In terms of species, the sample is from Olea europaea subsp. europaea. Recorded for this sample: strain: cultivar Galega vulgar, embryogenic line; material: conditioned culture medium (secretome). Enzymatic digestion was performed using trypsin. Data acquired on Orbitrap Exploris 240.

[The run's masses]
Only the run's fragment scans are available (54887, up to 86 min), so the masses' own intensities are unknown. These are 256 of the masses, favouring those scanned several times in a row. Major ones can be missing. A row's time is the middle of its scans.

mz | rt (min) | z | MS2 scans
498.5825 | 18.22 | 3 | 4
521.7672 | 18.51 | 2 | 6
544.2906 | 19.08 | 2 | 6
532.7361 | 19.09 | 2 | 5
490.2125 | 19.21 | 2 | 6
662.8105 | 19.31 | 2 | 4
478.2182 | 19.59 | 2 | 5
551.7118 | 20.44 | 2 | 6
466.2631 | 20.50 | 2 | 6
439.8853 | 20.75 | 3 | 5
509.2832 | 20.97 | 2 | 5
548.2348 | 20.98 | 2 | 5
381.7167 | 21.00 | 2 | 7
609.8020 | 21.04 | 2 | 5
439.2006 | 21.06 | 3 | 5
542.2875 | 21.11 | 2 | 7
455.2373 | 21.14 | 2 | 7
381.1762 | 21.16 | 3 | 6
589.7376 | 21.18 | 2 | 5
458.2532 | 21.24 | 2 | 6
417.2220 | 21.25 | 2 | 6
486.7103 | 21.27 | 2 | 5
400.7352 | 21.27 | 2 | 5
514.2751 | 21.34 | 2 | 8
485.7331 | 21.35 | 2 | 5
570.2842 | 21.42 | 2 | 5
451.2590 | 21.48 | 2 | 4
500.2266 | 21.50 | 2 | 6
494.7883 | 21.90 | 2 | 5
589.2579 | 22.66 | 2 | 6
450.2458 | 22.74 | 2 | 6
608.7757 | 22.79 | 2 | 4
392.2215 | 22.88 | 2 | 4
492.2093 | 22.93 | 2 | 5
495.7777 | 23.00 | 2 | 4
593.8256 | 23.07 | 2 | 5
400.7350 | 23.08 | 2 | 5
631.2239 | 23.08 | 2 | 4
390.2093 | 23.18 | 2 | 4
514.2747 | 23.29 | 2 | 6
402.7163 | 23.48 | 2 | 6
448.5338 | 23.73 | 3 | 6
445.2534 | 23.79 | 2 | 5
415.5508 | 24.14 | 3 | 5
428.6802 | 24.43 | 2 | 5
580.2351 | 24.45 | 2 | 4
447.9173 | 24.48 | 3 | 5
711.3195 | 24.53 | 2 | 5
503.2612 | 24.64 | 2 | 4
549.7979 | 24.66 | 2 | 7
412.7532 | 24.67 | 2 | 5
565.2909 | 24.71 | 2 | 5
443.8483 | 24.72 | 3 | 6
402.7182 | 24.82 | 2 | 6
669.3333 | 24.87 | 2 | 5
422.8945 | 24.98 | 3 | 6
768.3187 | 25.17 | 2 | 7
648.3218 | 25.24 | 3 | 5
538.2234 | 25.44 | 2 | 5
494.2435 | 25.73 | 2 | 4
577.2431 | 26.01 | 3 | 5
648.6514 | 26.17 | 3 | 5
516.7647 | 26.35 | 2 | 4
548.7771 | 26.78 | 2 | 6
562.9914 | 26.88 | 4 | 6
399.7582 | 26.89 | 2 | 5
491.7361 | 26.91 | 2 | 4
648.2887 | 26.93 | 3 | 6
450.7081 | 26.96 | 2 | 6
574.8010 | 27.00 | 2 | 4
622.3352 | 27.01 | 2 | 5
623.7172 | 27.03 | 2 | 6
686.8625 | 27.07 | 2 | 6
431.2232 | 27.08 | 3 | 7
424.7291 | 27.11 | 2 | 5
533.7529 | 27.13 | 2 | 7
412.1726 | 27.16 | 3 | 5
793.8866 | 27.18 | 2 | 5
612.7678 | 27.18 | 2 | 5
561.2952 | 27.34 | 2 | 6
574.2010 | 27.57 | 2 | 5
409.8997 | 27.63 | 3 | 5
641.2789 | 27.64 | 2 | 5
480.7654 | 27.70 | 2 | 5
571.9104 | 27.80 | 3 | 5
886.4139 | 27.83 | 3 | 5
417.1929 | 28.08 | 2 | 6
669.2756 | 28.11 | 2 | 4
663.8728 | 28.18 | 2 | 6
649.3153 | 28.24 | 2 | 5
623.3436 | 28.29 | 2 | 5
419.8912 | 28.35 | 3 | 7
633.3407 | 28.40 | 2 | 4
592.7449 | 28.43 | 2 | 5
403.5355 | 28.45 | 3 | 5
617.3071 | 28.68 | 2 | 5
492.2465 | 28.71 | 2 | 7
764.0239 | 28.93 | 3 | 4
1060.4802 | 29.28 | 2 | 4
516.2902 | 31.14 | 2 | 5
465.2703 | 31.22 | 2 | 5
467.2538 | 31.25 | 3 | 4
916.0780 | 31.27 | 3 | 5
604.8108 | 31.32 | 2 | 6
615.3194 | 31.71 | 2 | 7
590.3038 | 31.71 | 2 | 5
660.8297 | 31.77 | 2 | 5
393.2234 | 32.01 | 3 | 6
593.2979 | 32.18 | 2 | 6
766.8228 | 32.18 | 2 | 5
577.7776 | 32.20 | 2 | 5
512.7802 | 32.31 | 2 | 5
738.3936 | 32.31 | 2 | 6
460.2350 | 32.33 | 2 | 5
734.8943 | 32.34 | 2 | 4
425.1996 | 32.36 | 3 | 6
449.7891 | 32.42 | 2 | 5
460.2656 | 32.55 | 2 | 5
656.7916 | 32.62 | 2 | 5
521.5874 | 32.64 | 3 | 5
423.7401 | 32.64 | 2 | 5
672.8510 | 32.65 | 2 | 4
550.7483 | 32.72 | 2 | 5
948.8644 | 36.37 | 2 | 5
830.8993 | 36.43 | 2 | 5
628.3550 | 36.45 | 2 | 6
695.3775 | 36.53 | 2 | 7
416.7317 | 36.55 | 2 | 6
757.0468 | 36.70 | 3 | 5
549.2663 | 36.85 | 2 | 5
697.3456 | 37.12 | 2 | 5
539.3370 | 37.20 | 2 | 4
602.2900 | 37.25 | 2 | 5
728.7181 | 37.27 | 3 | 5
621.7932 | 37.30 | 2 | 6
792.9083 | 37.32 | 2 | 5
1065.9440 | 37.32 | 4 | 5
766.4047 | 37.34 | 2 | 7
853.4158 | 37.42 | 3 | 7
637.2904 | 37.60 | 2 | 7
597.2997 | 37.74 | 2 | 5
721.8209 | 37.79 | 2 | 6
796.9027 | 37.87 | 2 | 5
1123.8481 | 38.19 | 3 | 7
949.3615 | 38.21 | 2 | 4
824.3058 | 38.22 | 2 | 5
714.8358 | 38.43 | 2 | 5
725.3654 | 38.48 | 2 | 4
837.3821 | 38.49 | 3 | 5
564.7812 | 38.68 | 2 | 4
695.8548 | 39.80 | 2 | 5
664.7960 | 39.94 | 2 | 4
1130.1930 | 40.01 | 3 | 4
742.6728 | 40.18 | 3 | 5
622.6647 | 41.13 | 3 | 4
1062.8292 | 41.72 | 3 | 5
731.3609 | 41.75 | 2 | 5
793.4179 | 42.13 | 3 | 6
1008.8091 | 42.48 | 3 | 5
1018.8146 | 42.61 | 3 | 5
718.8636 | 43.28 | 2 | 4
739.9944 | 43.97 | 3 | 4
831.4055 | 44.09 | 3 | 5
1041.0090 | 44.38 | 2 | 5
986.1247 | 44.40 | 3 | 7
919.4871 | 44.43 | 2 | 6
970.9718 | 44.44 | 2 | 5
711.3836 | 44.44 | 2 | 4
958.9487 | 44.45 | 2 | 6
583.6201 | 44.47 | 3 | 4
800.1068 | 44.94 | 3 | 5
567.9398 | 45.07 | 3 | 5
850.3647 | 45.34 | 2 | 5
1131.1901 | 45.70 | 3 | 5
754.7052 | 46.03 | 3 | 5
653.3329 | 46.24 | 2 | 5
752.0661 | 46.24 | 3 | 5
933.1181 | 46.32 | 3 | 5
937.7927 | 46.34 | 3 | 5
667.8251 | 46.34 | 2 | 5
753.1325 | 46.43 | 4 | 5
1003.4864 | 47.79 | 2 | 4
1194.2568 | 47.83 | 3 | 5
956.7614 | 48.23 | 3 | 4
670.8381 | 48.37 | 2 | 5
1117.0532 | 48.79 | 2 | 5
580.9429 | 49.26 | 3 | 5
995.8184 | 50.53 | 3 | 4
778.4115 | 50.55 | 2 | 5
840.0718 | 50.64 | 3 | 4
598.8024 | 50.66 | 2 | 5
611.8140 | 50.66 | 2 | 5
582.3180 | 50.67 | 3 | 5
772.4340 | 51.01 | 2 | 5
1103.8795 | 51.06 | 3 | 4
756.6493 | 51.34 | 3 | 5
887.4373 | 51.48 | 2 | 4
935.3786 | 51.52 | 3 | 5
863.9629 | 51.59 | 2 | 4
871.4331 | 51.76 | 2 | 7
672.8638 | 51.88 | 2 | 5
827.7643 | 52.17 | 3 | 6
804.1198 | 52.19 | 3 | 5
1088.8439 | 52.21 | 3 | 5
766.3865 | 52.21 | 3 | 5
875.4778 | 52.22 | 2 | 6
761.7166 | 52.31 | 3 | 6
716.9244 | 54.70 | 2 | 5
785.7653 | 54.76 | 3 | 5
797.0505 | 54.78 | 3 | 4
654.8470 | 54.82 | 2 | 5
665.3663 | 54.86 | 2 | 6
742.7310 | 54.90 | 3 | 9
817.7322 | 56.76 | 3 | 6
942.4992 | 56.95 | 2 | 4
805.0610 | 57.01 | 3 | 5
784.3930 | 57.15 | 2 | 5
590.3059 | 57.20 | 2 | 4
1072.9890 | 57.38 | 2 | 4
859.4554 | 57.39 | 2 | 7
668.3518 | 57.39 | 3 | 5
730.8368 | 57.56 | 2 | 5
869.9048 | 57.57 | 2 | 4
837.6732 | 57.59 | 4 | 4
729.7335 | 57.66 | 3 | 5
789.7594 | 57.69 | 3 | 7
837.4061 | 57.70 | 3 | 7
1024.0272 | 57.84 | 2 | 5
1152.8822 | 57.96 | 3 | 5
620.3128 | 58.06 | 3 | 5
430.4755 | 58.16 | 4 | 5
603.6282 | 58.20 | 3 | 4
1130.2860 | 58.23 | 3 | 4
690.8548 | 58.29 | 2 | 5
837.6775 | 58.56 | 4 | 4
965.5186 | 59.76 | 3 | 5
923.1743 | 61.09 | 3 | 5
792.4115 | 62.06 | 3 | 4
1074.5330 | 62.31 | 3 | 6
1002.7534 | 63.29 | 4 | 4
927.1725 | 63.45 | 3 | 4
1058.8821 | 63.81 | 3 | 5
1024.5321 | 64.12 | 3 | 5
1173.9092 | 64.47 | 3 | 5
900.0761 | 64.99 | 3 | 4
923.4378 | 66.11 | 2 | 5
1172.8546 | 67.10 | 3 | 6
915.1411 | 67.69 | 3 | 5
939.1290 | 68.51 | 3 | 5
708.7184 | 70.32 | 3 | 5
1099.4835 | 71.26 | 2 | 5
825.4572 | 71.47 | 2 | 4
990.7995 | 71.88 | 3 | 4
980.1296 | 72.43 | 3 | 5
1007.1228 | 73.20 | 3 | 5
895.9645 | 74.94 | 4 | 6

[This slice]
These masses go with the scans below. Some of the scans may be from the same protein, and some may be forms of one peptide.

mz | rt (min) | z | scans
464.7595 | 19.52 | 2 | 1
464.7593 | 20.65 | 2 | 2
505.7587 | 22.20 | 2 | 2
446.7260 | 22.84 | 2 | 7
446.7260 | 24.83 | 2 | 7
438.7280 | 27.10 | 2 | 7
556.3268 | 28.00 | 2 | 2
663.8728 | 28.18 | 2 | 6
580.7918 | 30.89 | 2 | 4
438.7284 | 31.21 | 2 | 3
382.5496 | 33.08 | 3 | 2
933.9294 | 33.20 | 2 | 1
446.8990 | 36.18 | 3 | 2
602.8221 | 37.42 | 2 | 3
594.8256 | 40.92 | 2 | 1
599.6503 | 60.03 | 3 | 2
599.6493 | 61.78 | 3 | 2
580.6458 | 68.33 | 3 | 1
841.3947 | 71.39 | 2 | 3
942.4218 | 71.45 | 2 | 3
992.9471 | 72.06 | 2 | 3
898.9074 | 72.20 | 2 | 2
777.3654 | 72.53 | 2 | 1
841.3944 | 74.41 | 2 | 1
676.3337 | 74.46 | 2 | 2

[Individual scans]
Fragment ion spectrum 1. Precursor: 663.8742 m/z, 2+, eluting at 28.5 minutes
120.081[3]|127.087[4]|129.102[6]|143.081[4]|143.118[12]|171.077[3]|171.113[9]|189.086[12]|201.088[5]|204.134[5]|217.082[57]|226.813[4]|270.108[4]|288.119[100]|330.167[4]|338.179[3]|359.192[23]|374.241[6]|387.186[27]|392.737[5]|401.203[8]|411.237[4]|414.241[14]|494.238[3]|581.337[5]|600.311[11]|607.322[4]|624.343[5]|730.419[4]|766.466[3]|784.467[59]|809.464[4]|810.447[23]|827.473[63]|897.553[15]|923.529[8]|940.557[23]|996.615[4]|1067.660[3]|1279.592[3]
Sequence: SEAVLPANK(+43.01)GLGK
ID confidence: probable, 90%
Next best: none
Source protein: Gnk2-homologous domain-containing protein (OLEA9_A061082, A0A8S0PDB5)
Annotated peaks: 288.119: b3, 827.473: y8, 217.082: b2, 387.186: b4, 359.192: a4, 940.557: y9, 810.447: y8-NH3, 414.241: y8(2+), 189.086: a2, 143.118: int AV-CO, 171.113: int AV, 923.529: y9-NH3, 374.241: y4, 129.102: y1-H2O, 204.134: y2, 624.343: int PANK(+43.01)GL, 201.088: int EA, 730.419: y7, 270.108: b3-H2O

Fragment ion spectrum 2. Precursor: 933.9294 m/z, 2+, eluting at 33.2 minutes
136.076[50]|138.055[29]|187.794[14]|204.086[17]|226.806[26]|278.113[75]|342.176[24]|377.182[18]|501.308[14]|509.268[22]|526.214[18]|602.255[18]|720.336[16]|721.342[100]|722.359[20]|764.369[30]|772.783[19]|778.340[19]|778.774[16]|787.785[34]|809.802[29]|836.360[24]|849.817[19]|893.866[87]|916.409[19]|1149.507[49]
Sequence: YNVQNVTDPDPDTFNK
ID confidence: probable, 90%
Next best: none
Source protein: Gnk2-homologous domain-containing protein (OLEA9_A061082, A0A8S0PDB5)
Annotated peaks: 278.113: b2, 136.076: immonium Y, 1149.507: y10, 342.176: int NVQ, 509.268: y4, 916.409: b8-H2O, 526.214: int PDPDT, 602.255: b5-NH3, 377.182: b3

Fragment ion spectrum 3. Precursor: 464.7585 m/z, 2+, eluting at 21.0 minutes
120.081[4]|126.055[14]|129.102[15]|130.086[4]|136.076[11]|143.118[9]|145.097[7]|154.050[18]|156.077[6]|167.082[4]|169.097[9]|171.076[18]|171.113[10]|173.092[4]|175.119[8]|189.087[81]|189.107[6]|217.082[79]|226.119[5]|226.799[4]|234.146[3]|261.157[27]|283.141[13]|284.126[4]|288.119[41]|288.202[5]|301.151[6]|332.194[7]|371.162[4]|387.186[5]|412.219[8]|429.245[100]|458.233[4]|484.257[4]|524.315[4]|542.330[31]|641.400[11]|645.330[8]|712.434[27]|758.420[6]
Compared with scan 1, the neutral mass is about 398.23 Da lighter. Recurring here: that scan's b2, b3 and b4. Shifted by that mass: that scan's y7 to 332.194 (y3 here), y8 to 429.245 (y4 here), y9 to 542.330 (y5 here).
Sequence: SEAVLPANK
ID confidence: confident, 99%
Next best: none
Source protein: Gnk2-homologous domain-containing protein (OLEA9_A061082, A0A8S0PDB5)
Annotated peaks: 429.245: y4, 189.087: a2, 217.082: b2, 288.119: b3, 542.330: y5, 712.434: y7, 261.157: y2, 129.102: y1-H2O, 283.141: int PAN, 641.400: y6, 171.113: int AV, 169.097: int PA, 143.118: int AV-CO, 412.219: y4-NH3, 332.194: y3, 387.186: b4, 130.086: y1-NH3

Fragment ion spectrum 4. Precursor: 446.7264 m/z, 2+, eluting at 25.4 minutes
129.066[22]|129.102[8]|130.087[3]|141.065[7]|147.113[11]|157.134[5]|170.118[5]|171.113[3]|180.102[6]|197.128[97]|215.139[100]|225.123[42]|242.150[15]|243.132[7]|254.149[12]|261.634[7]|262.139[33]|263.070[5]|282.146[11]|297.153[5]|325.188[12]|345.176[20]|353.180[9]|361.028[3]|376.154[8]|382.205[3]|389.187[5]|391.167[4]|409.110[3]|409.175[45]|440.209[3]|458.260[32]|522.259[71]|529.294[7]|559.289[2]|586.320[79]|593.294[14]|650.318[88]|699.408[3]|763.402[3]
Sequence: ELGALM(+15.99)DK
ID confidence: confident, 99%
Next best: none
Source protein: Gnk2-homologous domain-containing protein (OLEA9_A061082, A0A8S0PDB5)
Annotated peaks: 215.139: a2, 650.318: y6, 586.320: y6-CH4SO, 522.259: y4, 409.175: y3, 225.123: b2-H2O, 262.139: y2, 458.260: y4-CH4SO, 129.066: int GA, 345.176: y3-CH4SO, 242.150: int LGA, 593.294: y5, 147.113: y1, 282.146: b3-H2O, 353.180: b4-H2O, 129.102: y1-H2O, 376.154: int LM(+15.99)D, 261.634: y4(2+), 243.132: b2, 297.153: y5(2+), 263.070: int M(+15.99)D, 389.187: int GALM(+15.99), 391.167: y3-H2O, 130.087: y1-NH3, 763.402: y7, 382.205: y7(2+), 699.408: y7-CH4SO, 171.113: int LG

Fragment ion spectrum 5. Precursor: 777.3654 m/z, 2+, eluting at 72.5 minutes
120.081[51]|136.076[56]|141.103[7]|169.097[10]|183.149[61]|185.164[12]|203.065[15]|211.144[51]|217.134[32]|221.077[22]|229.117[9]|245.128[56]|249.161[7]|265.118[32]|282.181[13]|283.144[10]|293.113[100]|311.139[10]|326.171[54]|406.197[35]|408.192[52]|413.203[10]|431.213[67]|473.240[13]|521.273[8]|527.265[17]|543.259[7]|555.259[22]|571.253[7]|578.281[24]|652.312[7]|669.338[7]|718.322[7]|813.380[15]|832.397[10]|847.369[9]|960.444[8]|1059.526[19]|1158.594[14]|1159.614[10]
Sequence: YELYPFYFPLDS
ID confidence: confident, 99%
Next best: none
Source protein: Gnk2-homologous domain-containing protein (OLEA9_A061082, A0A8S0PDB5)
Annotated peaks: 293.113: b2, 431.213: y4, 183.149: int PL-CO, 245.128: int PF, 136.076: immonium Y, 326.171: int PLD, 408.192: int YPF, 120.081: immonium F, 211.144: int PL, 406.197: b3, 265.118: a2, 217.134: int PF-CO, 578.281: y5, 221.077: y2, 555.259: int PFYF, 813.380: b6, 203.065: y2-H2O, 473.240: int FPLD, 413.203: y4-H2O, 311.139: int FY, 283.144: int FY-CO, 229.117: int LD, 521.273: int LYPF, 571.253: int YPFY, 652.312: int PFYFP

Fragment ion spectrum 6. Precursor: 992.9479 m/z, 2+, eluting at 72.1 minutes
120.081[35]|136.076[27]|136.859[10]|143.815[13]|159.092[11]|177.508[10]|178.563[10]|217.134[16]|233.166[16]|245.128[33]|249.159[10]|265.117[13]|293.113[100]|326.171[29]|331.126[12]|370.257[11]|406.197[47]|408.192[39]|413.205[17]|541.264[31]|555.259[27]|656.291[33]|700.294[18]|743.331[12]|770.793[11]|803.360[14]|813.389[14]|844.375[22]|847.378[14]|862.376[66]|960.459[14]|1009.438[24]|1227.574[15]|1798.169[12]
Compared with scan 5, this peptide measures about 431.16 Da heavier. Shared peaks include that scan's b2, b3 and b6. Moved by the same mass: that scan's y4 to 862.376 (y8 here), y5 to 1009.438 (y9 here).
Sequence: YELYPFYFPLDSQDST
ID confidence: probable, 90%
Next best: none
Source protein: Gnk2-homologous domain-containing protein (OLEA9_A061082, A0A8S0PDB5)
Annotated peaks: 293.113: b2, 862.376: y8, 406.197: b3, 408.192: int YPF, 120.081: immonium F, 656.291: int PLDSQD, 245.128: int PF, 541.264: int PLDSQ, 326.171: int PLD, 555.259: int PFYF, 136.076: immonium Y, 1009.438: y9, 844.375: y8-H2O, 413.205: int PLDS, 217.134: int PF-CO, 813.389: b6, 265.117: a2, 331.126: int DSQ

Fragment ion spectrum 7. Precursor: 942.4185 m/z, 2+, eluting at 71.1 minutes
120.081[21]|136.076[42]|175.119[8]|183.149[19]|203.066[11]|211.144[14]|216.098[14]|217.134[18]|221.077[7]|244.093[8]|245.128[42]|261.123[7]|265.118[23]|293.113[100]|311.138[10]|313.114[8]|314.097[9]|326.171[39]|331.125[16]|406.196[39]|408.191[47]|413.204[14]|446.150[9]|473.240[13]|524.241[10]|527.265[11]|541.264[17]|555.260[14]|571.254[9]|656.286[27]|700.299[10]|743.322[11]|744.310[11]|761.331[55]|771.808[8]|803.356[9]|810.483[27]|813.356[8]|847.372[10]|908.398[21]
Against scan 6, this peptide measures about 101.06 Da lighter. Recurring here: scan 6's b2 and b3. Moved by the same mass: that scan's y8 to 761.331 (y7 here), y9 to 908.398 (y8 here).
Sequence: YELYPFYFPLDSQDS
ID confidence: probable, 90%
Next best: none
Source protein: Gnk2-homologous domain-containing protein (OLEA9_A061082, A0A8S0PDB5)
Annotated peaks: 293.113: b2, 761.331: y7, 408.191: int YPF, 136.076: immonium Y, 245.128: int PF, 326.171: int PLD, 406.196: b3, 656.286: int PLDSQD, 265.118: a2, 120.081: immonium F, 908.398: y8, 183.149: int PL-CO, 217.134: int PF-CO, 541.264: int PLDSQ, 331.125: y3-H2O, 216.098: int SQ, 211.144: int PL, 413.204: int PLDS, 555.260: int PFYF, 473.240: int FPLD, 203.066: y2-H2O, 744.310: y7-NH3, 743.322: y7-H2O, 311.138: int FY, 446.150: int DSQD, 571.254: int YPFY, 244.093: int QD, 221.077: y2, 261.123: int YP

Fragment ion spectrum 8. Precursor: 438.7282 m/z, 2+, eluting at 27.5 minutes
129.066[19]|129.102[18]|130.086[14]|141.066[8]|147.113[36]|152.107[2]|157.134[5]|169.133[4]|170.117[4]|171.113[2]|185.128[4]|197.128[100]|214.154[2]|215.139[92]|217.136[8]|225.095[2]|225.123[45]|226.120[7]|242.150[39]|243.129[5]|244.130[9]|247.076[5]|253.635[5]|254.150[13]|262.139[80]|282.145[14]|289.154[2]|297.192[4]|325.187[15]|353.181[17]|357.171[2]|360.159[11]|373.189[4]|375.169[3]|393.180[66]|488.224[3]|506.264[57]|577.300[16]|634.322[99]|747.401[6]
Against scan 4, the neutral mass is about 16.00 Da lighter. Recurring here: scan 4's y1 and y2. Moved by the same mass, divided by the ion's charge: that scan's y3 to 393.180, y4 to 506.264, y4(2+) to 253.635, y5 to 577.300, y5(2+) to 289.154.
Sequence: ELGALMDK
ID confidence: confident, 99%
Next best: none
Source protein: Gnk2-homologous domain-containing protein (OLEA9_A061082, A0A8S0PDB5)
Annotated peaks: 634.322: y6, 215.139: a2, 262.139: y2, 393.180: y3, 506.264: y4, 225.123: b2-H2O, 242.150: int LGA, 147.113: y1, 129.066: int GA, 129.102: y1-H2O, 353.181: b4-H2O, 577.300: y5, 282.145: b3-H2O, 130.086: y1-NH3, 360.159: int LMD, 244.130: y2-H2O, 747.401: y7, 253.635: y4(2+), 157.134: int AL-CO, 247.076: int MD, 185.128: int AL, 373.189: int GALM, 375.169: y3-H2O, 289.154: y5(2+), 171.113: int LG

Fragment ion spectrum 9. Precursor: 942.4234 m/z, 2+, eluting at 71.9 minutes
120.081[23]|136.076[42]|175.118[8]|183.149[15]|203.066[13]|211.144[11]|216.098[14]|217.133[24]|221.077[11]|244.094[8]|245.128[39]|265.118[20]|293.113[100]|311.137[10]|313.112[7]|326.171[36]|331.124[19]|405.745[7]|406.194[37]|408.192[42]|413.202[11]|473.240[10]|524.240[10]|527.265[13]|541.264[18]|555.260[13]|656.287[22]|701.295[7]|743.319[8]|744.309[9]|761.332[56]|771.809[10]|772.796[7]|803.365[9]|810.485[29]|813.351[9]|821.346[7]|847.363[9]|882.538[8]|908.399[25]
Same precursor as scan 7. Recurring here: scan 7's b2, b3, y2, y7 and y8.
Sequence: YELYPFYFPLDSQDS
ID confidence: probable, 90%
Next best: none
Source protein: Gnk2-homologous domain-containing protein (OLEA9_A061082, A0A8S0PDB5)
Annotated peaks: 293.113: b2, 761.332: y7, 136.076: immonium Y, 408.192: int YPF, 245.128: int PF, 406.194: b3, 326.171: int PLD, 908.399: y8, 217.133: int PF-CO, 120.081: immonium F, 656.287: int PLDSQD, 265.118: a2, 331.124: y3-H2O, 541.264: int PLDSQ, 183.149: int PL-CO, 216.098: int SQ, 203.066: y2-H2O, 555.260: int PFYF, 413.202: int PLDS, 221.077: y2, 211.144: int PL, 473.240: int FPLD, 311.137: int FY, 744.309: y7-NH3, 743.319: y7-H2O, 244.094: int QD

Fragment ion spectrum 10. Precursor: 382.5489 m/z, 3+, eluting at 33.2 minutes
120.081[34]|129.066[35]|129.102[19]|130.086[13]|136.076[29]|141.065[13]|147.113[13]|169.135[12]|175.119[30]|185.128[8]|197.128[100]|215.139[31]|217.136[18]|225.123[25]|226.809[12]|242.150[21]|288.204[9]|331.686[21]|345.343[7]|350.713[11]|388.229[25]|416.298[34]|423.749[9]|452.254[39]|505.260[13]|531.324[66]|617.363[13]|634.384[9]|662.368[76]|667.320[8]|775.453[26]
Compared with scan 8, this peptide measures about 269.18 Da heavier. Moved by the same mass, divided by the ion's charge: that scan's y1 to 416.298 (y3 here), y2 to 531.324 (y4 here), y3 to 662.368 (y5 here), y4 to 775.453 (y6 here), y4(2+) to 388.229 (y6(2+) here).
Sequence: ELGALMDKIR
ID confidence: confident, 99%
Next best: none
Source protein: Gnk2-homologous domain-containing protein (OLEA9_A061082, A0A8S0PDB5)
Annotated peaks: 662.368: y5, 531.324: y4, 452.254: y8(2+), 129.066: int GA, 416.298: y3, 215.139: a2, 175.119: y1, 775.453: y6, 388.229: y6(2+), 225.123: b2-H2O, 331.686: y5(2+), 242.150: int LGA, 288.204: y2, 423.749: y7(2+), 185.128: int AL

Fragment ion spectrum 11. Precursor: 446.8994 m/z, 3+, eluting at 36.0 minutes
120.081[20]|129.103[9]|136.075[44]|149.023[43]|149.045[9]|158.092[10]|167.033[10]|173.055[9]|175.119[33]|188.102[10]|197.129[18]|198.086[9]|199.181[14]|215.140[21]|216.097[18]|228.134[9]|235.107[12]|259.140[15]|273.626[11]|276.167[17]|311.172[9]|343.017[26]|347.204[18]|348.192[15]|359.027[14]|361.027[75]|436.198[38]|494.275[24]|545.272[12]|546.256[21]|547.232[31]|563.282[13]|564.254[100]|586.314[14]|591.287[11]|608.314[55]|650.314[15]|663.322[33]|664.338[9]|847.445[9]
Sequence: NTLYALVQC(+57.02)TR
ID confidence: confident, 99%
Next best: none
Source protein: Gnk2-homologous domain-containing protein (OLEA9_A061082, A0A8S0PDB5)
Annotated peaks: 564.254: y4, 136.075: immonium Y, 436.198: y3, 175.119: y1, 663.322: y5, 547.232: y4-NH3, 546.256: b5-NH3, 215.140: int TL, 197.129: int TL-H2O, 216.097: b2, 276.167: y2, 348.192: int LYA, 259.140: y2-NH3, 563.282: b5, 235.107: int YA, 545.272: b5-H2O, 273.626: y4-H2O(2+), 158.092: y1-NH3, 188.102: a2, 198.086: b2-H2O, 311.172: b3-H2O, 228.134: int VQ, 847.445: y7

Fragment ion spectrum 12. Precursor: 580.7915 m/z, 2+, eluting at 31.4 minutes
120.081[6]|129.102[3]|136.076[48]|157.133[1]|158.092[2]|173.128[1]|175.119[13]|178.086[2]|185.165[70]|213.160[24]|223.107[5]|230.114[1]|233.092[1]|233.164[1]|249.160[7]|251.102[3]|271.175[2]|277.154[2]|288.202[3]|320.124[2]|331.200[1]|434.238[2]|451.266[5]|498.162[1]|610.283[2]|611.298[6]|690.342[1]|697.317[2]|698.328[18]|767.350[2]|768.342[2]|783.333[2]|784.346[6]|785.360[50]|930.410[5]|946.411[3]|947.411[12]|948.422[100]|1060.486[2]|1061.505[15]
Sequence: VLYSSC(+57.02)YLR
ID confidence: confident, 99%
Next best: none
Source protein: Gnk2-homologous domain-containing protein (OLEA9_A061082, A0A8S0PDB5)
Annotated peaks: 948.422: y7, 185.165: a2, 785.360: y6, 136.076: immonium Y, 213.160: b2, 698.328: y5, 1061.505: y8, 175.119: y1, 249.160: int LY-CO, 611.298: y4, 930.410: y7-H2O, 223.107: int YS-CO, 451.266: y3, 251.102: int YS, 288.202: y2, 277.154: int LY, 767.350: y6-H2O, 158.092: y1-NH3, 271.175: y2-NH3, 434.238: y3-NH3, 498.162: int YSSC(+57.02), 233.092: int YS-H2O

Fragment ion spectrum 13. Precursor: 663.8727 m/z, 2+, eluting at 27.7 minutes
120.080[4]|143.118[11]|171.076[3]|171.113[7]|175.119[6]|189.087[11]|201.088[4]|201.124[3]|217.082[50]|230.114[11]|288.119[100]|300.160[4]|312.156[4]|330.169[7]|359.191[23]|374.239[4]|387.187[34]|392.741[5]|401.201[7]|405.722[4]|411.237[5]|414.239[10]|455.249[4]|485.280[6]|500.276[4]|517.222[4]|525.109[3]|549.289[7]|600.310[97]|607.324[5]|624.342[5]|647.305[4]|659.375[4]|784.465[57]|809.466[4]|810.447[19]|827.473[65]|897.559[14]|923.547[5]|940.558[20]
The same precursor as scan 1. The peaks in common include that scan's b2, b3, b4, y4, y8, y8(2+) and y9.
Sequence: SEAVLPANK(+43.01)GLGK
ID confidence: probable, 85%
Next best: another sequence or form, unlikely, 15%
Source protein: Gnk2-homologous domain-containing protein (OLEA9_A061082, A0A8S0PDB5)
Annotated peaks: 288.119: b3, 827.473: y8, 217.082: b2, 387.187: b4, 359.191: a4, 940.558: y9, 810.447: y8-NH3, 189.087: a2, 143.118: int AV-CO, 414.239: y8(2+), 171.113: int AV, 624.342: int PANK(+43.01)GL, 374.239: y4, 500.276: b5, 201.088: int EA, 405.722: y8-NH3(2+)

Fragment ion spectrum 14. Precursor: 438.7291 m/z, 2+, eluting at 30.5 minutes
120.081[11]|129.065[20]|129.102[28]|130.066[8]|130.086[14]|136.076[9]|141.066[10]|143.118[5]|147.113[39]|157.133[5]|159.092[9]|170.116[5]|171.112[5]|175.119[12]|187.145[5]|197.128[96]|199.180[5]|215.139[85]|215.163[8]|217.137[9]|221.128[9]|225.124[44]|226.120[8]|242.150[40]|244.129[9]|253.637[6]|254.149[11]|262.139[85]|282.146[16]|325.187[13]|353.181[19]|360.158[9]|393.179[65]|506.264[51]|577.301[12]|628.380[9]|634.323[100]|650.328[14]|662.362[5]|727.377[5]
Same precursor as scan 8, but 3 min later. Shared peaks include scan 8's y1, y2, y3, y4, y4(2+), y5 and y6.
Sequence: ELGALMDK
ID confidence: confident, 99%
Next best: none
Source protein: Gnk2-homologous domain-containing protein (OLEA9_A061082, A0A8S0PDB5)
Annotated peaks: 634.323: y6, 215.139: a2, 262.139: y2, 393.179: y3, 506.264: y4, 225.124: b2-H2O, 242.150: int LGA, 147.113: y1, 129.102: y1-H2O, 129.065: int GA, 353.181: b4-H2O, 282.146: b3-H2O, 130.086: y1-NH3, 577.301: y5, 244.129: y2-H2O, 360.158: int LMD, 253.637: y4(2+), 171.112: int LG, 143.118: int LG-CO

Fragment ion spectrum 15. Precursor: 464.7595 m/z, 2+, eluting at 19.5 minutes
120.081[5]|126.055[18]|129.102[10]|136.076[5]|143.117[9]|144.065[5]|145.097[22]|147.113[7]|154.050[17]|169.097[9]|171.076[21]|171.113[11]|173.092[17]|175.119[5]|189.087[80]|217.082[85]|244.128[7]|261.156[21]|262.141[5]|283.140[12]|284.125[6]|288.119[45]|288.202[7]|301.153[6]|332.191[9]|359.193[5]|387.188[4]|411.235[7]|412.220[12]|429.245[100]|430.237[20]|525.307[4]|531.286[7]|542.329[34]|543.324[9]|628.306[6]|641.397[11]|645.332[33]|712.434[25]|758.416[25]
The same precursor as scan 3, but 2 min earlier. The peaks in common include that scan's b3, b4, y2, y3, y4, y5, y6 and y7.
Sequence: SEAVLPANK
ID confidence: confident, 99%
Next best: none
Source protein: Gnk2-homologous domain-containing protein (OLEA9_A061082, A0A8S0PDB5)
Annotated peaks: 429.245: y4, 217.082: b2, 189.087: a2, 288.119: b3, 542.329: y5, 712.434: y7, 261.156: y2, 283.140: int PAN, 412.220: y4-NH3, 641.397: y6, 171.113: int AV, 129.102: y1-H2O, 143.117: int AV-CO, 169.097: int PA, 332.191: y3, 147.113: y1, 411.235: y4-H2O, 244.128: y2-NH3, 359.193: a4, 387.188: b4, 525.307: y5-NH3

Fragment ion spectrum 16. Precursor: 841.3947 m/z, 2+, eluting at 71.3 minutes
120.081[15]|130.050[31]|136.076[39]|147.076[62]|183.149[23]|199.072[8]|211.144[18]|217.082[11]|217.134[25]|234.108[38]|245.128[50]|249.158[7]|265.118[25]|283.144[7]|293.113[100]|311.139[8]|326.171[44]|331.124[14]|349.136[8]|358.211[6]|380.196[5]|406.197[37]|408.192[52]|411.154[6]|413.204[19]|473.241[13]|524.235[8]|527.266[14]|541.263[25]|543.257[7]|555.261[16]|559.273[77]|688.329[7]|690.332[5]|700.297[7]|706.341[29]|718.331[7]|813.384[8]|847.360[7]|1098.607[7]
Relative to scan 5, the neutral mass is about 128.06 Da heavier. The peaks in common include scan 5's b2, b3 and b6. Shifted by that mass: that scan's y2 to 349.136 (y3 here), y4 to 559.273 (y5 here), y5 to 706.341 (y6 here).
Sequence: YELYPFYFPLDSQ
ID confidence: confident, 99%
Next best: none
Source protein: Gnk2-homologous domain-containing protein (OLEA9_A061082, A0A8S0PDB5)
Annotated peaks: 293.113: b2, 559.273: y5, 147.076: y1, 408.192: int YPF, 245.128: int PF, 326.171: int PLD, 136.076: immonium Y, 234.108: y2, 406.197: b3, 130.050: y1-NH3, 706.341: y6, 541.263: y5-H2O, 217.134: int PF-CO, 265.118: a2, 183.149: int PL-CO, 413.204: int PLDS, 211.144: int PL, 555.261: int PFYF, 120.081: immonium F, 331.124: y3-H2O, 473.241: int FPLD, 217.082: y2-NH3, 311.139: int FY, 813.384: b6, 349.136: y3, 688.329: y6-H2O, 283.144: int FY-CO, 358.211: int FPL

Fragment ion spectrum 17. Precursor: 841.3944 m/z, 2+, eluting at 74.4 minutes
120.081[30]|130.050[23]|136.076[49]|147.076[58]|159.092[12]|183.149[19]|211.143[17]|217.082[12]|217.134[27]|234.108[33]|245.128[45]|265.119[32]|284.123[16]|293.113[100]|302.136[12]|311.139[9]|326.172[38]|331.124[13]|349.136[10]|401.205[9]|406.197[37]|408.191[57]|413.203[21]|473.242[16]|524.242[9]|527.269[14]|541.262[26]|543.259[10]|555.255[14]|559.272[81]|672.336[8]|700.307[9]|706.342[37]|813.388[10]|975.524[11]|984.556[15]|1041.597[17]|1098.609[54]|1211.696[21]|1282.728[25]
Same precursor as scan 16, but 3 min later. Shared peaks include that scan's b2, b3, b6, y1, y2, y3, y5 and y6.
Sequence: YELYPFYFPLDSQ
ID confidence: confident, 99%
Next best: none
Source protein: Gnk2-homologous domain-containing protein (OLEA9_A061082, A0A8S0PDB5)
Annotated peaks: 293.113: b2, 559.272: y5, 147.076: y1, 408.191: int YPF, 136.076: immonium Y, 245.128: int PF, 326.172: int PLD, 706.342: y6, 406.197: b3, 234.108: y2, 265.119: a2, 120.081: immonium F, 217.134: int PF-CO, 541.262: y5-H2O, 130.050: y1-NH3, 413.203: int PLDS, 183.149: int PL-CO, 211.143: int PL, 473.242: int FPLD, 331.124: y3-H2O, 217.082: y2-NH3, 349.136: y3, 813.388: b6, 311.139: int FY

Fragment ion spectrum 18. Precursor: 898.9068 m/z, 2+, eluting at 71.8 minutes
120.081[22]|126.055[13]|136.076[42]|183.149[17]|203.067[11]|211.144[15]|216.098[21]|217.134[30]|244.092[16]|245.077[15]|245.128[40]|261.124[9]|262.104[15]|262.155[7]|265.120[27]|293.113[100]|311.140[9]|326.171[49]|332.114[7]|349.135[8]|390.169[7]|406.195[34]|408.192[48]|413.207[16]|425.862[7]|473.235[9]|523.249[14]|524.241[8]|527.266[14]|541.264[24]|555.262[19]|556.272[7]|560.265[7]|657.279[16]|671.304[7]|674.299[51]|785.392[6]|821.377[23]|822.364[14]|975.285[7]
Compared with scan 7, the neutral mass is about 87.02 Da lighter. The peaks in common include scan 7's b2 and b3. Moved by the same mass: scan 7's y7 to 674.299 (y6 here), y8 to 821.377 (y7 here).
Sequence: YELYPFYFPLDSQD
ID confidence: probable, 90%
Next best: none
Source protein: Gnk2-homologous domain-containing protein (OLEA9_A061082, A0A8S0PDB5)
Annotated peaks: 293.113: b2, 674.299: y6, 326.171: int PLD, 408.192: int YPF, 136.076: immonium Y, 245.128: int PF, 406.195: b3, 217.134: int PF-CO, 265.120: a2, 541.264: int PLDSQ, 821.377: y7, 120.081: immonium F, 216.098: int SQ, 555.262: int PFYF, 183.149: int PL-CO, 244.092: y2-H2O, 657.279: y6-NH3, 211.144: int PL, 262.104: y2, 245.077: y2-NH3, 203.067: int DS, 311.140: int FY, 473.235: int FPLD, 261.124: int YP, 349.135: y3, 332.114: y3-NH3

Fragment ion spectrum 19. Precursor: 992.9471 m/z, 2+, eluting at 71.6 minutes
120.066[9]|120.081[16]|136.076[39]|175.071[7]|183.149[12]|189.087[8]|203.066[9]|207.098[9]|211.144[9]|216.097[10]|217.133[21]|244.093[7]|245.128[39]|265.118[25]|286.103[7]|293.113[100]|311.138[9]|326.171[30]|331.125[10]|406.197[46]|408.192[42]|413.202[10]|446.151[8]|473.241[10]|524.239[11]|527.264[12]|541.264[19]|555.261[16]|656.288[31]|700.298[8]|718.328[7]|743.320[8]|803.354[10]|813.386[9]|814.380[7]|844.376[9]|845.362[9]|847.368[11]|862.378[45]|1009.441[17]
Same precursor as scan 6 and at about the same time. Recurring here: that scan's b2, b3, b6, y8 and y9.
Sequence: YELYPFYFPLDSQDST
ID confidence: probable, 90%
Next best: none
Source protein: Gnk2-homologous domain-containing protein (OLEA9_A061082, A0A8S0PDB5)
Annotated peaks: 293.113: b2, 406.197: b3, 862.378: y8, 408.192: int YPF, 136.076: immonium Y, 245.128: int PF, 656.288: int PLDSQD, 326.171: int PLD, 265.118: a2, 217.133: int PF-CO, 541.264: int PLDSQ, 1009.441: y9, 555.261: int PFYF, 120.081: immonium F, 183.149: int PL-CO, 473.241: int FPLD, 216.097: int SQ, 331.125: int DSQ, 413.202: int PLDS, 211.144: int PL, 813.386: b6, 311.138: int FY, 203.066: int DS, 844.376: y8-H2O, 207.098: y2, 120.066: y1, 189.087: y2-H2O, 446.151: int DSQD, 244.093: int QD, 175.071: int DS-CO

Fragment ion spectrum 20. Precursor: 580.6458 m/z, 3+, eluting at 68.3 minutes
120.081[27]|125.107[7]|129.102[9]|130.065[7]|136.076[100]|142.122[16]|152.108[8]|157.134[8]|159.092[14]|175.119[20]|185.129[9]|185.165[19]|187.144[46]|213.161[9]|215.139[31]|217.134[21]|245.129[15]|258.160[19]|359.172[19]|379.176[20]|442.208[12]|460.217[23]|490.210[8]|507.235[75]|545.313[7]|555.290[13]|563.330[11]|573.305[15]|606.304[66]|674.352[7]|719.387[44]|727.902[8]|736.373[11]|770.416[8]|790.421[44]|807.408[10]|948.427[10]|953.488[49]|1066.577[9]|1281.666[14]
Sequence: LTPFNTLYALVQCTR
ID confidence: confident, 99%
Next best: none
Source protein: Gnk2-homologous domain-containing protein (OLEA9_A061082, A0A8S0PDB5)
Annotated peaks: 136.076: immonium Y, 507.235: y4, 606.304: y5, 953.488: y8, 187.144: a2, 719.387: y6, 790.421: y7, 215.139: b2, 120.081: immonium F, 460.217: int TPFN, 217.134: int PF-CO, 379.176: y3, 175.119: y1, 359.172: int PFN, 185.165: int LV-CO, 245.129: int PF, 573.305: b5, 1281.666: y11, 555.290: b5-H2O, 736.373: int PFNTLY, 185.129: int AL, 1066.577: y9, 213.161: int LV, 157.134: int AL-CO, 770.416: b7-NH3, 490.210: y4-NH3, 545.313: a5, 674.352: b6

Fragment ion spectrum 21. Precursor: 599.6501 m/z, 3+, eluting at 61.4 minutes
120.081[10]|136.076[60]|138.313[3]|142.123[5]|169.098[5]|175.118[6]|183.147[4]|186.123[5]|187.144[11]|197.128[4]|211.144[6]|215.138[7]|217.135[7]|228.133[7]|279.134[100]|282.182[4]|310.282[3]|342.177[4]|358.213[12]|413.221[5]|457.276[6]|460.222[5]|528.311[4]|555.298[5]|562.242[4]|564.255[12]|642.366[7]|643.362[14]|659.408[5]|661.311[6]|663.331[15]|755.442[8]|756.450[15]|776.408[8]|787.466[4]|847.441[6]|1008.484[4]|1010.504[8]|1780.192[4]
Compared with scan 20, this peptide measures about 57.01 Da heavier. The peaks in common include that scan's b2 and y1. Moved by the same mass: that scan's y4 to 564.255, y5 to 663.331, y6 to 776.408, y7 to 847.441, y8 to 1010.504.
Sequence: LTPFNTLYALVQC(+57.02)TR
ID confidence: confident, 99%
Next best: none
Source protein: Gnk2-homologous domain-containing protein (OLEA9_A061082, A0A8S0PDB5)
Annotated peaks: 136.076: immonium Y, 663.331: y5, 564.255: y4, 187.144: a2, 120.081: immonium F, 776.408: y6, 1010.504: y8, 215.138: b2, 847.441: y7, 175.118: y1, 555.298: b5-H2O, 197.128: b2-H2O

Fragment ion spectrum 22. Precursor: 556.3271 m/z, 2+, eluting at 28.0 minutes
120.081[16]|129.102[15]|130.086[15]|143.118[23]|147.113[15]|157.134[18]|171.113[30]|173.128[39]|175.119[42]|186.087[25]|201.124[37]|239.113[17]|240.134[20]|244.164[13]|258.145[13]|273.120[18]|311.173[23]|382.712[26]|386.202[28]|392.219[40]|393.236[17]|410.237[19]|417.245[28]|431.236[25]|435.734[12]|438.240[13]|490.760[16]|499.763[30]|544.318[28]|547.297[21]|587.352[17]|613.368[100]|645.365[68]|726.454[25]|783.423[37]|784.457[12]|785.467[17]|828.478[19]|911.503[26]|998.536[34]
Sequence: LSGQIPVNVGK
ID confidence: probable, 95%
Next best: none
Source protein: LRR receptor-like serine threonine- kinase GSO1 (OLEA9_A048014, A0A8S0RZH2)
Annotated peaks: 613.368: y6, 173.128: a2, 201.124: b2, 386.202: b4, 417.245: y4, 726.454: y7, 311.173: int PVN, 240.134: b3-H2O, 410.237: int PVNV, 273.120: int SGQ, 130.086: y1-NH3, 129.102: y1-H2O, 147.113: y1, 258.145: b3

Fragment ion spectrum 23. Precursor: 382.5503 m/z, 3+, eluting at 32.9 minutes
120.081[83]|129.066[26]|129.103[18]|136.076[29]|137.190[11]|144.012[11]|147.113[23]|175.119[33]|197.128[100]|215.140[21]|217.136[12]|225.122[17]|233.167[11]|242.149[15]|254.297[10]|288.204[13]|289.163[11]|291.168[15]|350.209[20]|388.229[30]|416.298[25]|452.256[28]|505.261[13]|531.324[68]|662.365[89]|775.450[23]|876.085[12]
The same precursor as scan 10 and at about the same time. Recurring here: scan 10's y1, y2, y3, y4, y5, y6, y6(2+) and y8(2+).
Sequence: ELGALMDKIR
ID confidence: confident, 99%
Next best: none
Source protein: Gnk2-homologous domain-containing protein (OLEA9_A061082, A0A8S0PDB5)
Annotated peaks: 662.365: y5, 531.324: y4, 175.119: y1, 388.229: y6(2+), 452.256: y8(2+), 129.066: int GA, 416.298: y3, 775.450: y6, 215.140: a2, 225.122: b2-H2O, 242.149: int LGA, 288.204: y2

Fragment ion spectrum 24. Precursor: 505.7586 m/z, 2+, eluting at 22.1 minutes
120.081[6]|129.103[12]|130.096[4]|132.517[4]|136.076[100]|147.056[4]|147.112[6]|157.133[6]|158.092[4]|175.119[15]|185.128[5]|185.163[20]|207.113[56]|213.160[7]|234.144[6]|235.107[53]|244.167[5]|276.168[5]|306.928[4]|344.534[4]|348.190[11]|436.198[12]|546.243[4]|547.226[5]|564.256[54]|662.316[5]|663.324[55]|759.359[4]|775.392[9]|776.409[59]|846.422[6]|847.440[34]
Relative to scan 11, the neutral mass is about 328.17 Da lighter. Shared peaks include that scan's y1, y2, y3, y4, y5 and y7. Moved by the same mass: scan 11's b5 to 235.107 (b2 here).
Sequence: YALVQC(+57.02)TR
ID confidence: confident, 99%
Next best: none
Source protein: Gnk2-homologous domain-containing protein (OLEA9_A061082, A0A8S0PDB5)
Annotated peaks: 136.076: immonium Y, 776.409: y6, 207.113: a2, 663.324: y5, 564.256: y4, 235.107: b2, 847.440: y7, 185.163: int LV-CO, 175.119: y1, 436.198: y3, 348.190: b3, 213.160: int LV, 157.133: int AL-CO, 276.168: y2, 547.226: y4-NH3, 185.128: int AL, 546.243: y4-H2O, 158.092: y1-NH3

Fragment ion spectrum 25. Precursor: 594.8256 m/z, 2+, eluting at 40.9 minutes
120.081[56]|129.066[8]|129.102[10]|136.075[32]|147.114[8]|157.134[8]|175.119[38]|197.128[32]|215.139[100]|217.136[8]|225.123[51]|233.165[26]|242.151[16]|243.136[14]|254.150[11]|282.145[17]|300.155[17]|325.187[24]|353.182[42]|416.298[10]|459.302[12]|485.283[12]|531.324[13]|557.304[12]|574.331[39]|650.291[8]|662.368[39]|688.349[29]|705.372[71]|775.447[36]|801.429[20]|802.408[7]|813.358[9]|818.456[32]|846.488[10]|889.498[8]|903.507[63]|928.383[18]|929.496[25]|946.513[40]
Relative to scan 23, the neutral mass is about 43.01 Da heavier. Shared peaks include that scan's y1. Moved by the same mass: that scan's y3 to 459.302, y4 to 574.331, y5 to 705.372, y6 to 818.456.
Sequence: ELGALMDK(+43.01)IR
ID confidence: probable, 90%
Next best: none
Source protein: Gnk2-homologous domain-containing protein (OLEA9_A061082, A0A8S0PDB5)
Annotated peaks: 215.139: a2, 705.372: y5, 225.123: b2-H2O, 353.182: b4-H2O, 946.513: y8, 574.331: y4, 175.119: y1, 818.456: y6, 688.349: y5-NH3, 929.496: y8-NH3, 801.429: y6-NH3, 282.145: b3-H2O, 300.155: b3, 242.151: int LGA, 243.136: b2, 557.304: y4-NH3, 459.302: y3, 129.066: int GA, 889.498: y7

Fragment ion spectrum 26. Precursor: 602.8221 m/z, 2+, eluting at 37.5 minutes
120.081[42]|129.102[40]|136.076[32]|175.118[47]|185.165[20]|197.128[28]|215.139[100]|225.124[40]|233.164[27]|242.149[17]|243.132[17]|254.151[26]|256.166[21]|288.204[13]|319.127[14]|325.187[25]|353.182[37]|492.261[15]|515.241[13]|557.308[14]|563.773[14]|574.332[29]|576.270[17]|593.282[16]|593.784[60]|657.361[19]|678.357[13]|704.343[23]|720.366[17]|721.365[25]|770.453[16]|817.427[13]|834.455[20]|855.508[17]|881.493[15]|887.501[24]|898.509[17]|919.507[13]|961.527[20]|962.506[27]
Compared with scan 25, the neutral mass is about 15.99 Da heavier. Shared peaks include that scan's b2, y1 and y4. Moved by the same mass: that scan's y5 to 721.365, y6 to 834.455, y8 to 962.506.
Sequence: ELGALM(+15.99)DK(+43.01)IR
ID confidence: probable, 90%
Next best: none
Source protein: Gnk2-homologous domain-containing protein (OLEA9_A061082, A0A8S0PDB5)
Annotated peaks: 215.139: a2, 175.118: y1, 225.124: b2-H2O, 353.182: b4-H2O, 574.332: y4, 962.506: y8, 721.365: y5, 704.343: y5-NH3, 834.455: y6, 242.149: int LGA, 243.132: b2, 898.509: y8-CH4SO, 770.453: y6-CH4SO, 557.308: y4-NH3, 288.204: y2, 817.427: y6-NH3

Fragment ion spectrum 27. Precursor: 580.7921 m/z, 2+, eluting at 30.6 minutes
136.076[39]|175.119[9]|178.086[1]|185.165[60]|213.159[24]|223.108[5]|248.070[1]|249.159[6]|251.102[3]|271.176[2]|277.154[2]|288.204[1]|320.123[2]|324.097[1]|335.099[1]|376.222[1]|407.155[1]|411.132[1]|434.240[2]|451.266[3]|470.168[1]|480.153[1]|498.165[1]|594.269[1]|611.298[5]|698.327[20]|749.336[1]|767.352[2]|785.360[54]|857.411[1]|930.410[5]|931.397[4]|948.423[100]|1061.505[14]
Same precursor as scan 12. Recurring here: that scan's y1, y2, y3, y4, y5, y6, y7 and y8.
Sequence: VLYSSC(+57.02)YLR
ID confidence: confident, 99%
Next best: none
Source protein: Gnk2-homologous domain-containing protein (OLEA9_A061082, A0A8S0PDB5)
Annotated peaks: 948.423: y7, 185.165: a2, 785.360: y6, 136.076: immonium Y, 213.159: b2, 698.327: y5, 1061.505: y8, 175.119: y1, 249.159: int LY-CO, 930.410: y7-H2O, 611.298: y4, 223.108: int YS-CO, 931.397: y7-NH3, 251.102: int YS, 451.266: y3, 767.352: y6-H2O, 434.240: y3-NH3, 277.154: int LY, 271.176: y2-NH3, 376.222: b3, 288.204: y2, 335.099: int SSC(+57.02), 594.269: y4-NH3, 248.070: int SC(+57.02), 411.132: int SC(+57.02)Y, 498.165: int YSSC(+57.02)

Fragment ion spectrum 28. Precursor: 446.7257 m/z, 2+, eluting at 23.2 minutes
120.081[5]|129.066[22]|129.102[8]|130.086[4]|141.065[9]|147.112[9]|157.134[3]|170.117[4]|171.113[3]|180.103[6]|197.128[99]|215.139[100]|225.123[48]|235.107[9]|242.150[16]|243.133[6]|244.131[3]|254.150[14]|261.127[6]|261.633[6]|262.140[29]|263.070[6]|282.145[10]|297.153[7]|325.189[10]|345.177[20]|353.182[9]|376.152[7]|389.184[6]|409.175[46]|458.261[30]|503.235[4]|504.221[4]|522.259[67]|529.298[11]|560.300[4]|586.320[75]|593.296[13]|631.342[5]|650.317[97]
The same precursor as scan 4, but 2 min earlier. The peaks in common include that scan's y1, y2, y3, y4, y4(2+), y5, y5(2+) and y6.
Sequence: ELGALM(+15.99)DK
ID confidence: confident, 99%
Next best: none
Source protein: Gnk2-homologous domain-containing protein (OLEA9_A061082, A0A8S0PDB5)
Annotated peaks: 215.139: a2, 650.317: y6, 586.320: y6-CH4SO, 522.259: y4, 225.123: b2-H2O, 409.175: y3, 458.261: y4-CH4SO, 262.140: y2, 129.066: int GA, 345.177: y3-CH4SO, 242.150: int LGA, 593.296: y5, 529.298: y5-CH4SO, 282.145: b3-H2O, 353.182: b4-H2O, 147.112: y1, 129.102: y1-H2O, 297.153: y5(2+), 376.152: int LM(+15.99)D, 389.184: int GALM(+15.99), 261.127: int LM(+15.99), 261.633: y4(2+), 243.133: b2, 263.070: int M(+15.99)D, 130.086: y1-NH3, 171.113: int LG, 244.131: y2-H2O

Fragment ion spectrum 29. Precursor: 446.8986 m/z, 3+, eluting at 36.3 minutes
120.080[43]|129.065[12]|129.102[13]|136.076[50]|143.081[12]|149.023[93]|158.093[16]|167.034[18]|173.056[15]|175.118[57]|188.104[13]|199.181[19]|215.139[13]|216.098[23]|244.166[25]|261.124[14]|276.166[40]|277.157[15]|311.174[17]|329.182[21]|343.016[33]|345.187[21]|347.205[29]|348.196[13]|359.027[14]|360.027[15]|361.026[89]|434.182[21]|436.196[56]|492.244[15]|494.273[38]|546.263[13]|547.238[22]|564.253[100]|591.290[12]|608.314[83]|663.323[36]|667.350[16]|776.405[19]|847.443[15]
Same precursor as scan 11 and at about the same time. Shared peaks include scan 11's b2, y1, y2, y3, y4, y5 and y7.
Sequence: NTLYALVQC(+57.02)TR
ID confidence: confident, 99%
Next best: none
Source protein: Gnk2-homologous domain-containing protein (OLEA9_A061082, A0A8S0PDB5)
Annotated peaks: 564.253: y4, 175.118: y1, 436.196: y3, 136.076: immonium Y, 276.166: y2, 663.323: y5, 216.098: b2, 329.182: b3, 776.405: y6, 311.174: b3-H2O, 158.093: y1-NH3, 847.443: y7, 492.244: b4, 188.104: a2, 215.139: int TL

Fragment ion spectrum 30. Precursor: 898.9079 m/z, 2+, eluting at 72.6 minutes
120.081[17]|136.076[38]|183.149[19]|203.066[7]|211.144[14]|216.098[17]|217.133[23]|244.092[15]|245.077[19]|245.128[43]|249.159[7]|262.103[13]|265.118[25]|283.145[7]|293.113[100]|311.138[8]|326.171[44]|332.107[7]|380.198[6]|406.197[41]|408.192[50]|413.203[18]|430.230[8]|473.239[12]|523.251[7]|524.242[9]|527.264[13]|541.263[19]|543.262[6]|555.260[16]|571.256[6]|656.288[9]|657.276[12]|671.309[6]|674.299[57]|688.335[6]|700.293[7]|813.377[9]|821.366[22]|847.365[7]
The same precursor as scan 18. Shared peaks include that scan's b2, b3, y2, y6 and y7.
Sequence: YELYPFYFPLDSQD
ID confidence: probable, 90%
Next best: none
Source protein: Gnk2-homologous domain-containing protein (OLEA9_A061082, A0A8S0PDB5)
Annotated peaks: 293.113: b2, 674.299: y6, 408.192: int YPF, 326.171: int PLD, 245.128: int PF, 406.197: b3, 136.076: immonium Y, 265.118: a2, 217.133: int PF-CO, 821.366: y7, 541.263: int PLDSQ, 183.149: int PL-CO, 245.077: y2-NH3, 413.203: int PLDS, 216.098: int SQ, 120.081: immonium F, 555.260: int PFYF, 244.092: y2-H2O, 211.144: int PL, 262.103: y2, 657.276: y6-NH3, 473.239: int FPLD, 813.377: b6, 656.288: y6-H2O, 311.138: int FY, 332.107: y3-NH3, 203.066: int DS, 283.145: int FY-CO, 571.256: int YPFY

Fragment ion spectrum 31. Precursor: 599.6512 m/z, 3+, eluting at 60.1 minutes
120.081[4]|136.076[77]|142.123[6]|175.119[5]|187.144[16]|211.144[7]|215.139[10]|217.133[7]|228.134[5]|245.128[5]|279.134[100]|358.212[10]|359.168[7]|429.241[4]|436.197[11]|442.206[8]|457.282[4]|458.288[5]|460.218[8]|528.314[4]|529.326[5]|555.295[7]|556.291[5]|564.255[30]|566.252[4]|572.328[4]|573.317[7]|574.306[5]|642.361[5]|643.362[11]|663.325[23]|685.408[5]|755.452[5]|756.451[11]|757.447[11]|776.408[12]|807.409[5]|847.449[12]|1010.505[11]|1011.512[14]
The same precursor as scan 21. Shared peaks include that scan's b2, y1, y4, y5, y6, y7 and y8.
Sequence: LTPFNTLYALVQC(+57.02)TR
ID confidence: confident, 99%
Next best: none
Source protein: Gnk2-homologous domain-containing protein (OLEA9_A061082, A0A8S0PDB5)
Annotated peaks: 136.076: immonium Y, 564.255: y4, 663.325: y5, 187.144: a2, 776.408: y6, 847.449: y7, 1010.505: y8, 436.197: y3, 215.139: b2, 460.218: int TPFN, 359.168: int PFN, 555.295: b5-H2O, 217.133: int PF-CO, 245.128: int PF, 228.134: int VQ, 175.119: y1, 120.081: immonium F

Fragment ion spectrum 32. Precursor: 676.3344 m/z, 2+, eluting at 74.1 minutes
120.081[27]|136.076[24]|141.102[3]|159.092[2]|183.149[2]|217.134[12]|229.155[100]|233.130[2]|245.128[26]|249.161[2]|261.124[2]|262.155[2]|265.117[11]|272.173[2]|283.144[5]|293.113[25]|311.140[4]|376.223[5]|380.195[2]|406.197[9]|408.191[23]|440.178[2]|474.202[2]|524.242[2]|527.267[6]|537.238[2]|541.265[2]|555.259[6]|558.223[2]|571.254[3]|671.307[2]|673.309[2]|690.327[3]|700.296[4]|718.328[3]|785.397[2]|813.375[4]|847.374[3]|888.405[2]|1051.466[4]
Relative to scan 5, the neutral mass is about 202.06 Da lighter. Shared peaks include that scan's b2, b3 and b6. Shifted by that mass: scan 5's y4 to 229.155 (y2 here), y5 to 376.223 (y3 here).
Sequence: YELYPFYFPL
ID confidence: confident, 98%
Next best: none
Source protein: Gnk2-homologous domain-containing protein (OLEA9_A061082, A0A8S0PDB5)
Annotated peaks: 229.155: y2, 120.081: immonium F, 245.128: int PF, 293.113: b2, 136.076: immonium Y, 408.191: int YPF, 217.134: int PF-CO, 265.117: a2, 406.197: b3, 555.259: int PFYF, 376.223: y3, 283.144: int FY-CO, 311.140: int FY, 813.375: b6, 571.254: int YPFY, 233.130: int YP-CO, 261.124: int YP

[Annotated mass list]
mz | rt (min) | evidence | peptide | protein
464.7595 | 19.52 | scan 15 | SEAVLPANK | Gnk2-homologous domain-containing protein (A0A8S0PDB5)
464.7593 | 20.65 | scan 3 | SEAVLPANK | Gnk2-homologous domain-containing protein (A0A8S0PDB5)
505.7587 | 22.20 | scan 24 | YALVQC(+57.02)TR | Gnk2-homologous domain-containing protein (A0A8S0PDB5)
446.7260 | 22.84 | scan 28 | ELGALM(+15.99)DK | Gnk2-homologous domain-containing protein (A0A8S0PDB5)
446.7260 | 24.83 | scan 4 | ELGALM(+15.99)DK | Gnk2-homologous domain-containing protein (A0A8S0PDB5)
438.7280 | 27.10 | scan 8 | ELGALMDK | Gnk2-homologous domain-containing protein (A0A8S0PDB5)
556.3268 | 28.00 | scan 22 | LSGQIPVNVGK | LRR receptor-like serine threonine- kinase GSO1 (A0A8S0RZH2)
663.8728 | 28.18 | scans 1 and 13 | SEAVLPANK(+43.01)GLGK | Gnk2-homologous domain-containing protein (A0A8S0PDB5)
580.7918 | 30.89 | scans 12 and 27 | VLYSSC(+57.02)YLR | Gnk2-homologous domain-containing protein (A0A8S0PDB5)
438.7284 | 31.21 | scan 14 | ELGALMDK | Gnk2-homologous domain-containing protein (A0A8S0PDB5)
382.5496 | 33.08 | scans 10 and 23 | ELGALMDKIR | Gnk2-homologous domain-containing protein (A0A8S0PDB5)
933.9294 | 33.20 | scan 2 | YNVQNVTDPDPDTFNK | Gnk2-homologous domain-containing protein (A0A8S0PDB5)
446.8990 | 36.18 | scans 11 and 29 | NTLYALVQC(+57.02)TR | Gnk2-homologous domain-containing protein (A0A8S0PDB5)
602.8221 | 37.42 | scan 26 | ELGALM(+15.99)DK(+43.01)IR | Gnk2-homologous domain-containing protein (A0A8S0PDB5)
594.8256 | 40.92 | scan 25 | ELGALMDK(+43.01)IR | Gnk2-homologous domain-containing protein (A0A8S0PDB5)
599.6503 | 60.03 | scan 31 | LTPFNTLYALVQC(+57.02)TR | Gnk2-homologous domain-containing protein (A0A8S0PDB5)
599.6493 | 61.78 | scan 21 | LTPFNTLYALVQC(+57.02)TR | Gnk2-homologous domain-containing protein (A0A8S0PDB5)
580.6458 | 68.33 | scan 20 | LTPFNTLYALVQCTR | Gnk2-homologous domain-containing protein (A0A8S0PDB5)
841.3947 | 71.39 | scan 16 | YELYPFYFPLDSQ | Gnk2-homologous domain-containing protein (A0A8S0PDB5)
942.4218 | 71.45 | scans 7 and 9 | YELYPFYFPLDSQDS | Gnk2-homologous domain-containing protein (A0A8S0PDB5)
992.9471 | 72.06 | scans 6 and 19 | YELYPFYFPLDSQDST | Gnk2-homologous domain-containing protein (A0A8S0PDB5)
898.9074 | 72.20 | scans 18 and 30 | YELYPFYFPLDSQD | Gnk2-homologous domain-containing protein (A0A8S0PDB5)
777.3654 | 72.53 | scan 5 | YELYPFYFPLDS | Gnk2-homologous domain-containing protein (A0A8S0PDB5)
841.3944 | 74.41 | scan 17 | YELYPFYFPLDSQ | Gnk2-homologous domain-containing protein (A0A8S0PDB5)
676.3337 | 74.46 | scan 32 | YELYPFYFPL | Gnk2-homologous domain-containing protein (A0A8S0PDB5)

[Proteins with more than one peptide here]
- Scans 1, 2, 3, 4, 5, 6, 7, 8, 9, 10, 11, 12, 13, 14, 15, 16, 17, 18, 19, 20, 21, 23, 24, 25, 26, 27, 28, 29, 30, 31 and 32: 15 peptides of Gnk2-homologous domain-containing protein (OLEA9_A061082, A0A8S0PDB5). These scans cover residues 136-174, 179-193 and 223-247 of its 263 residues.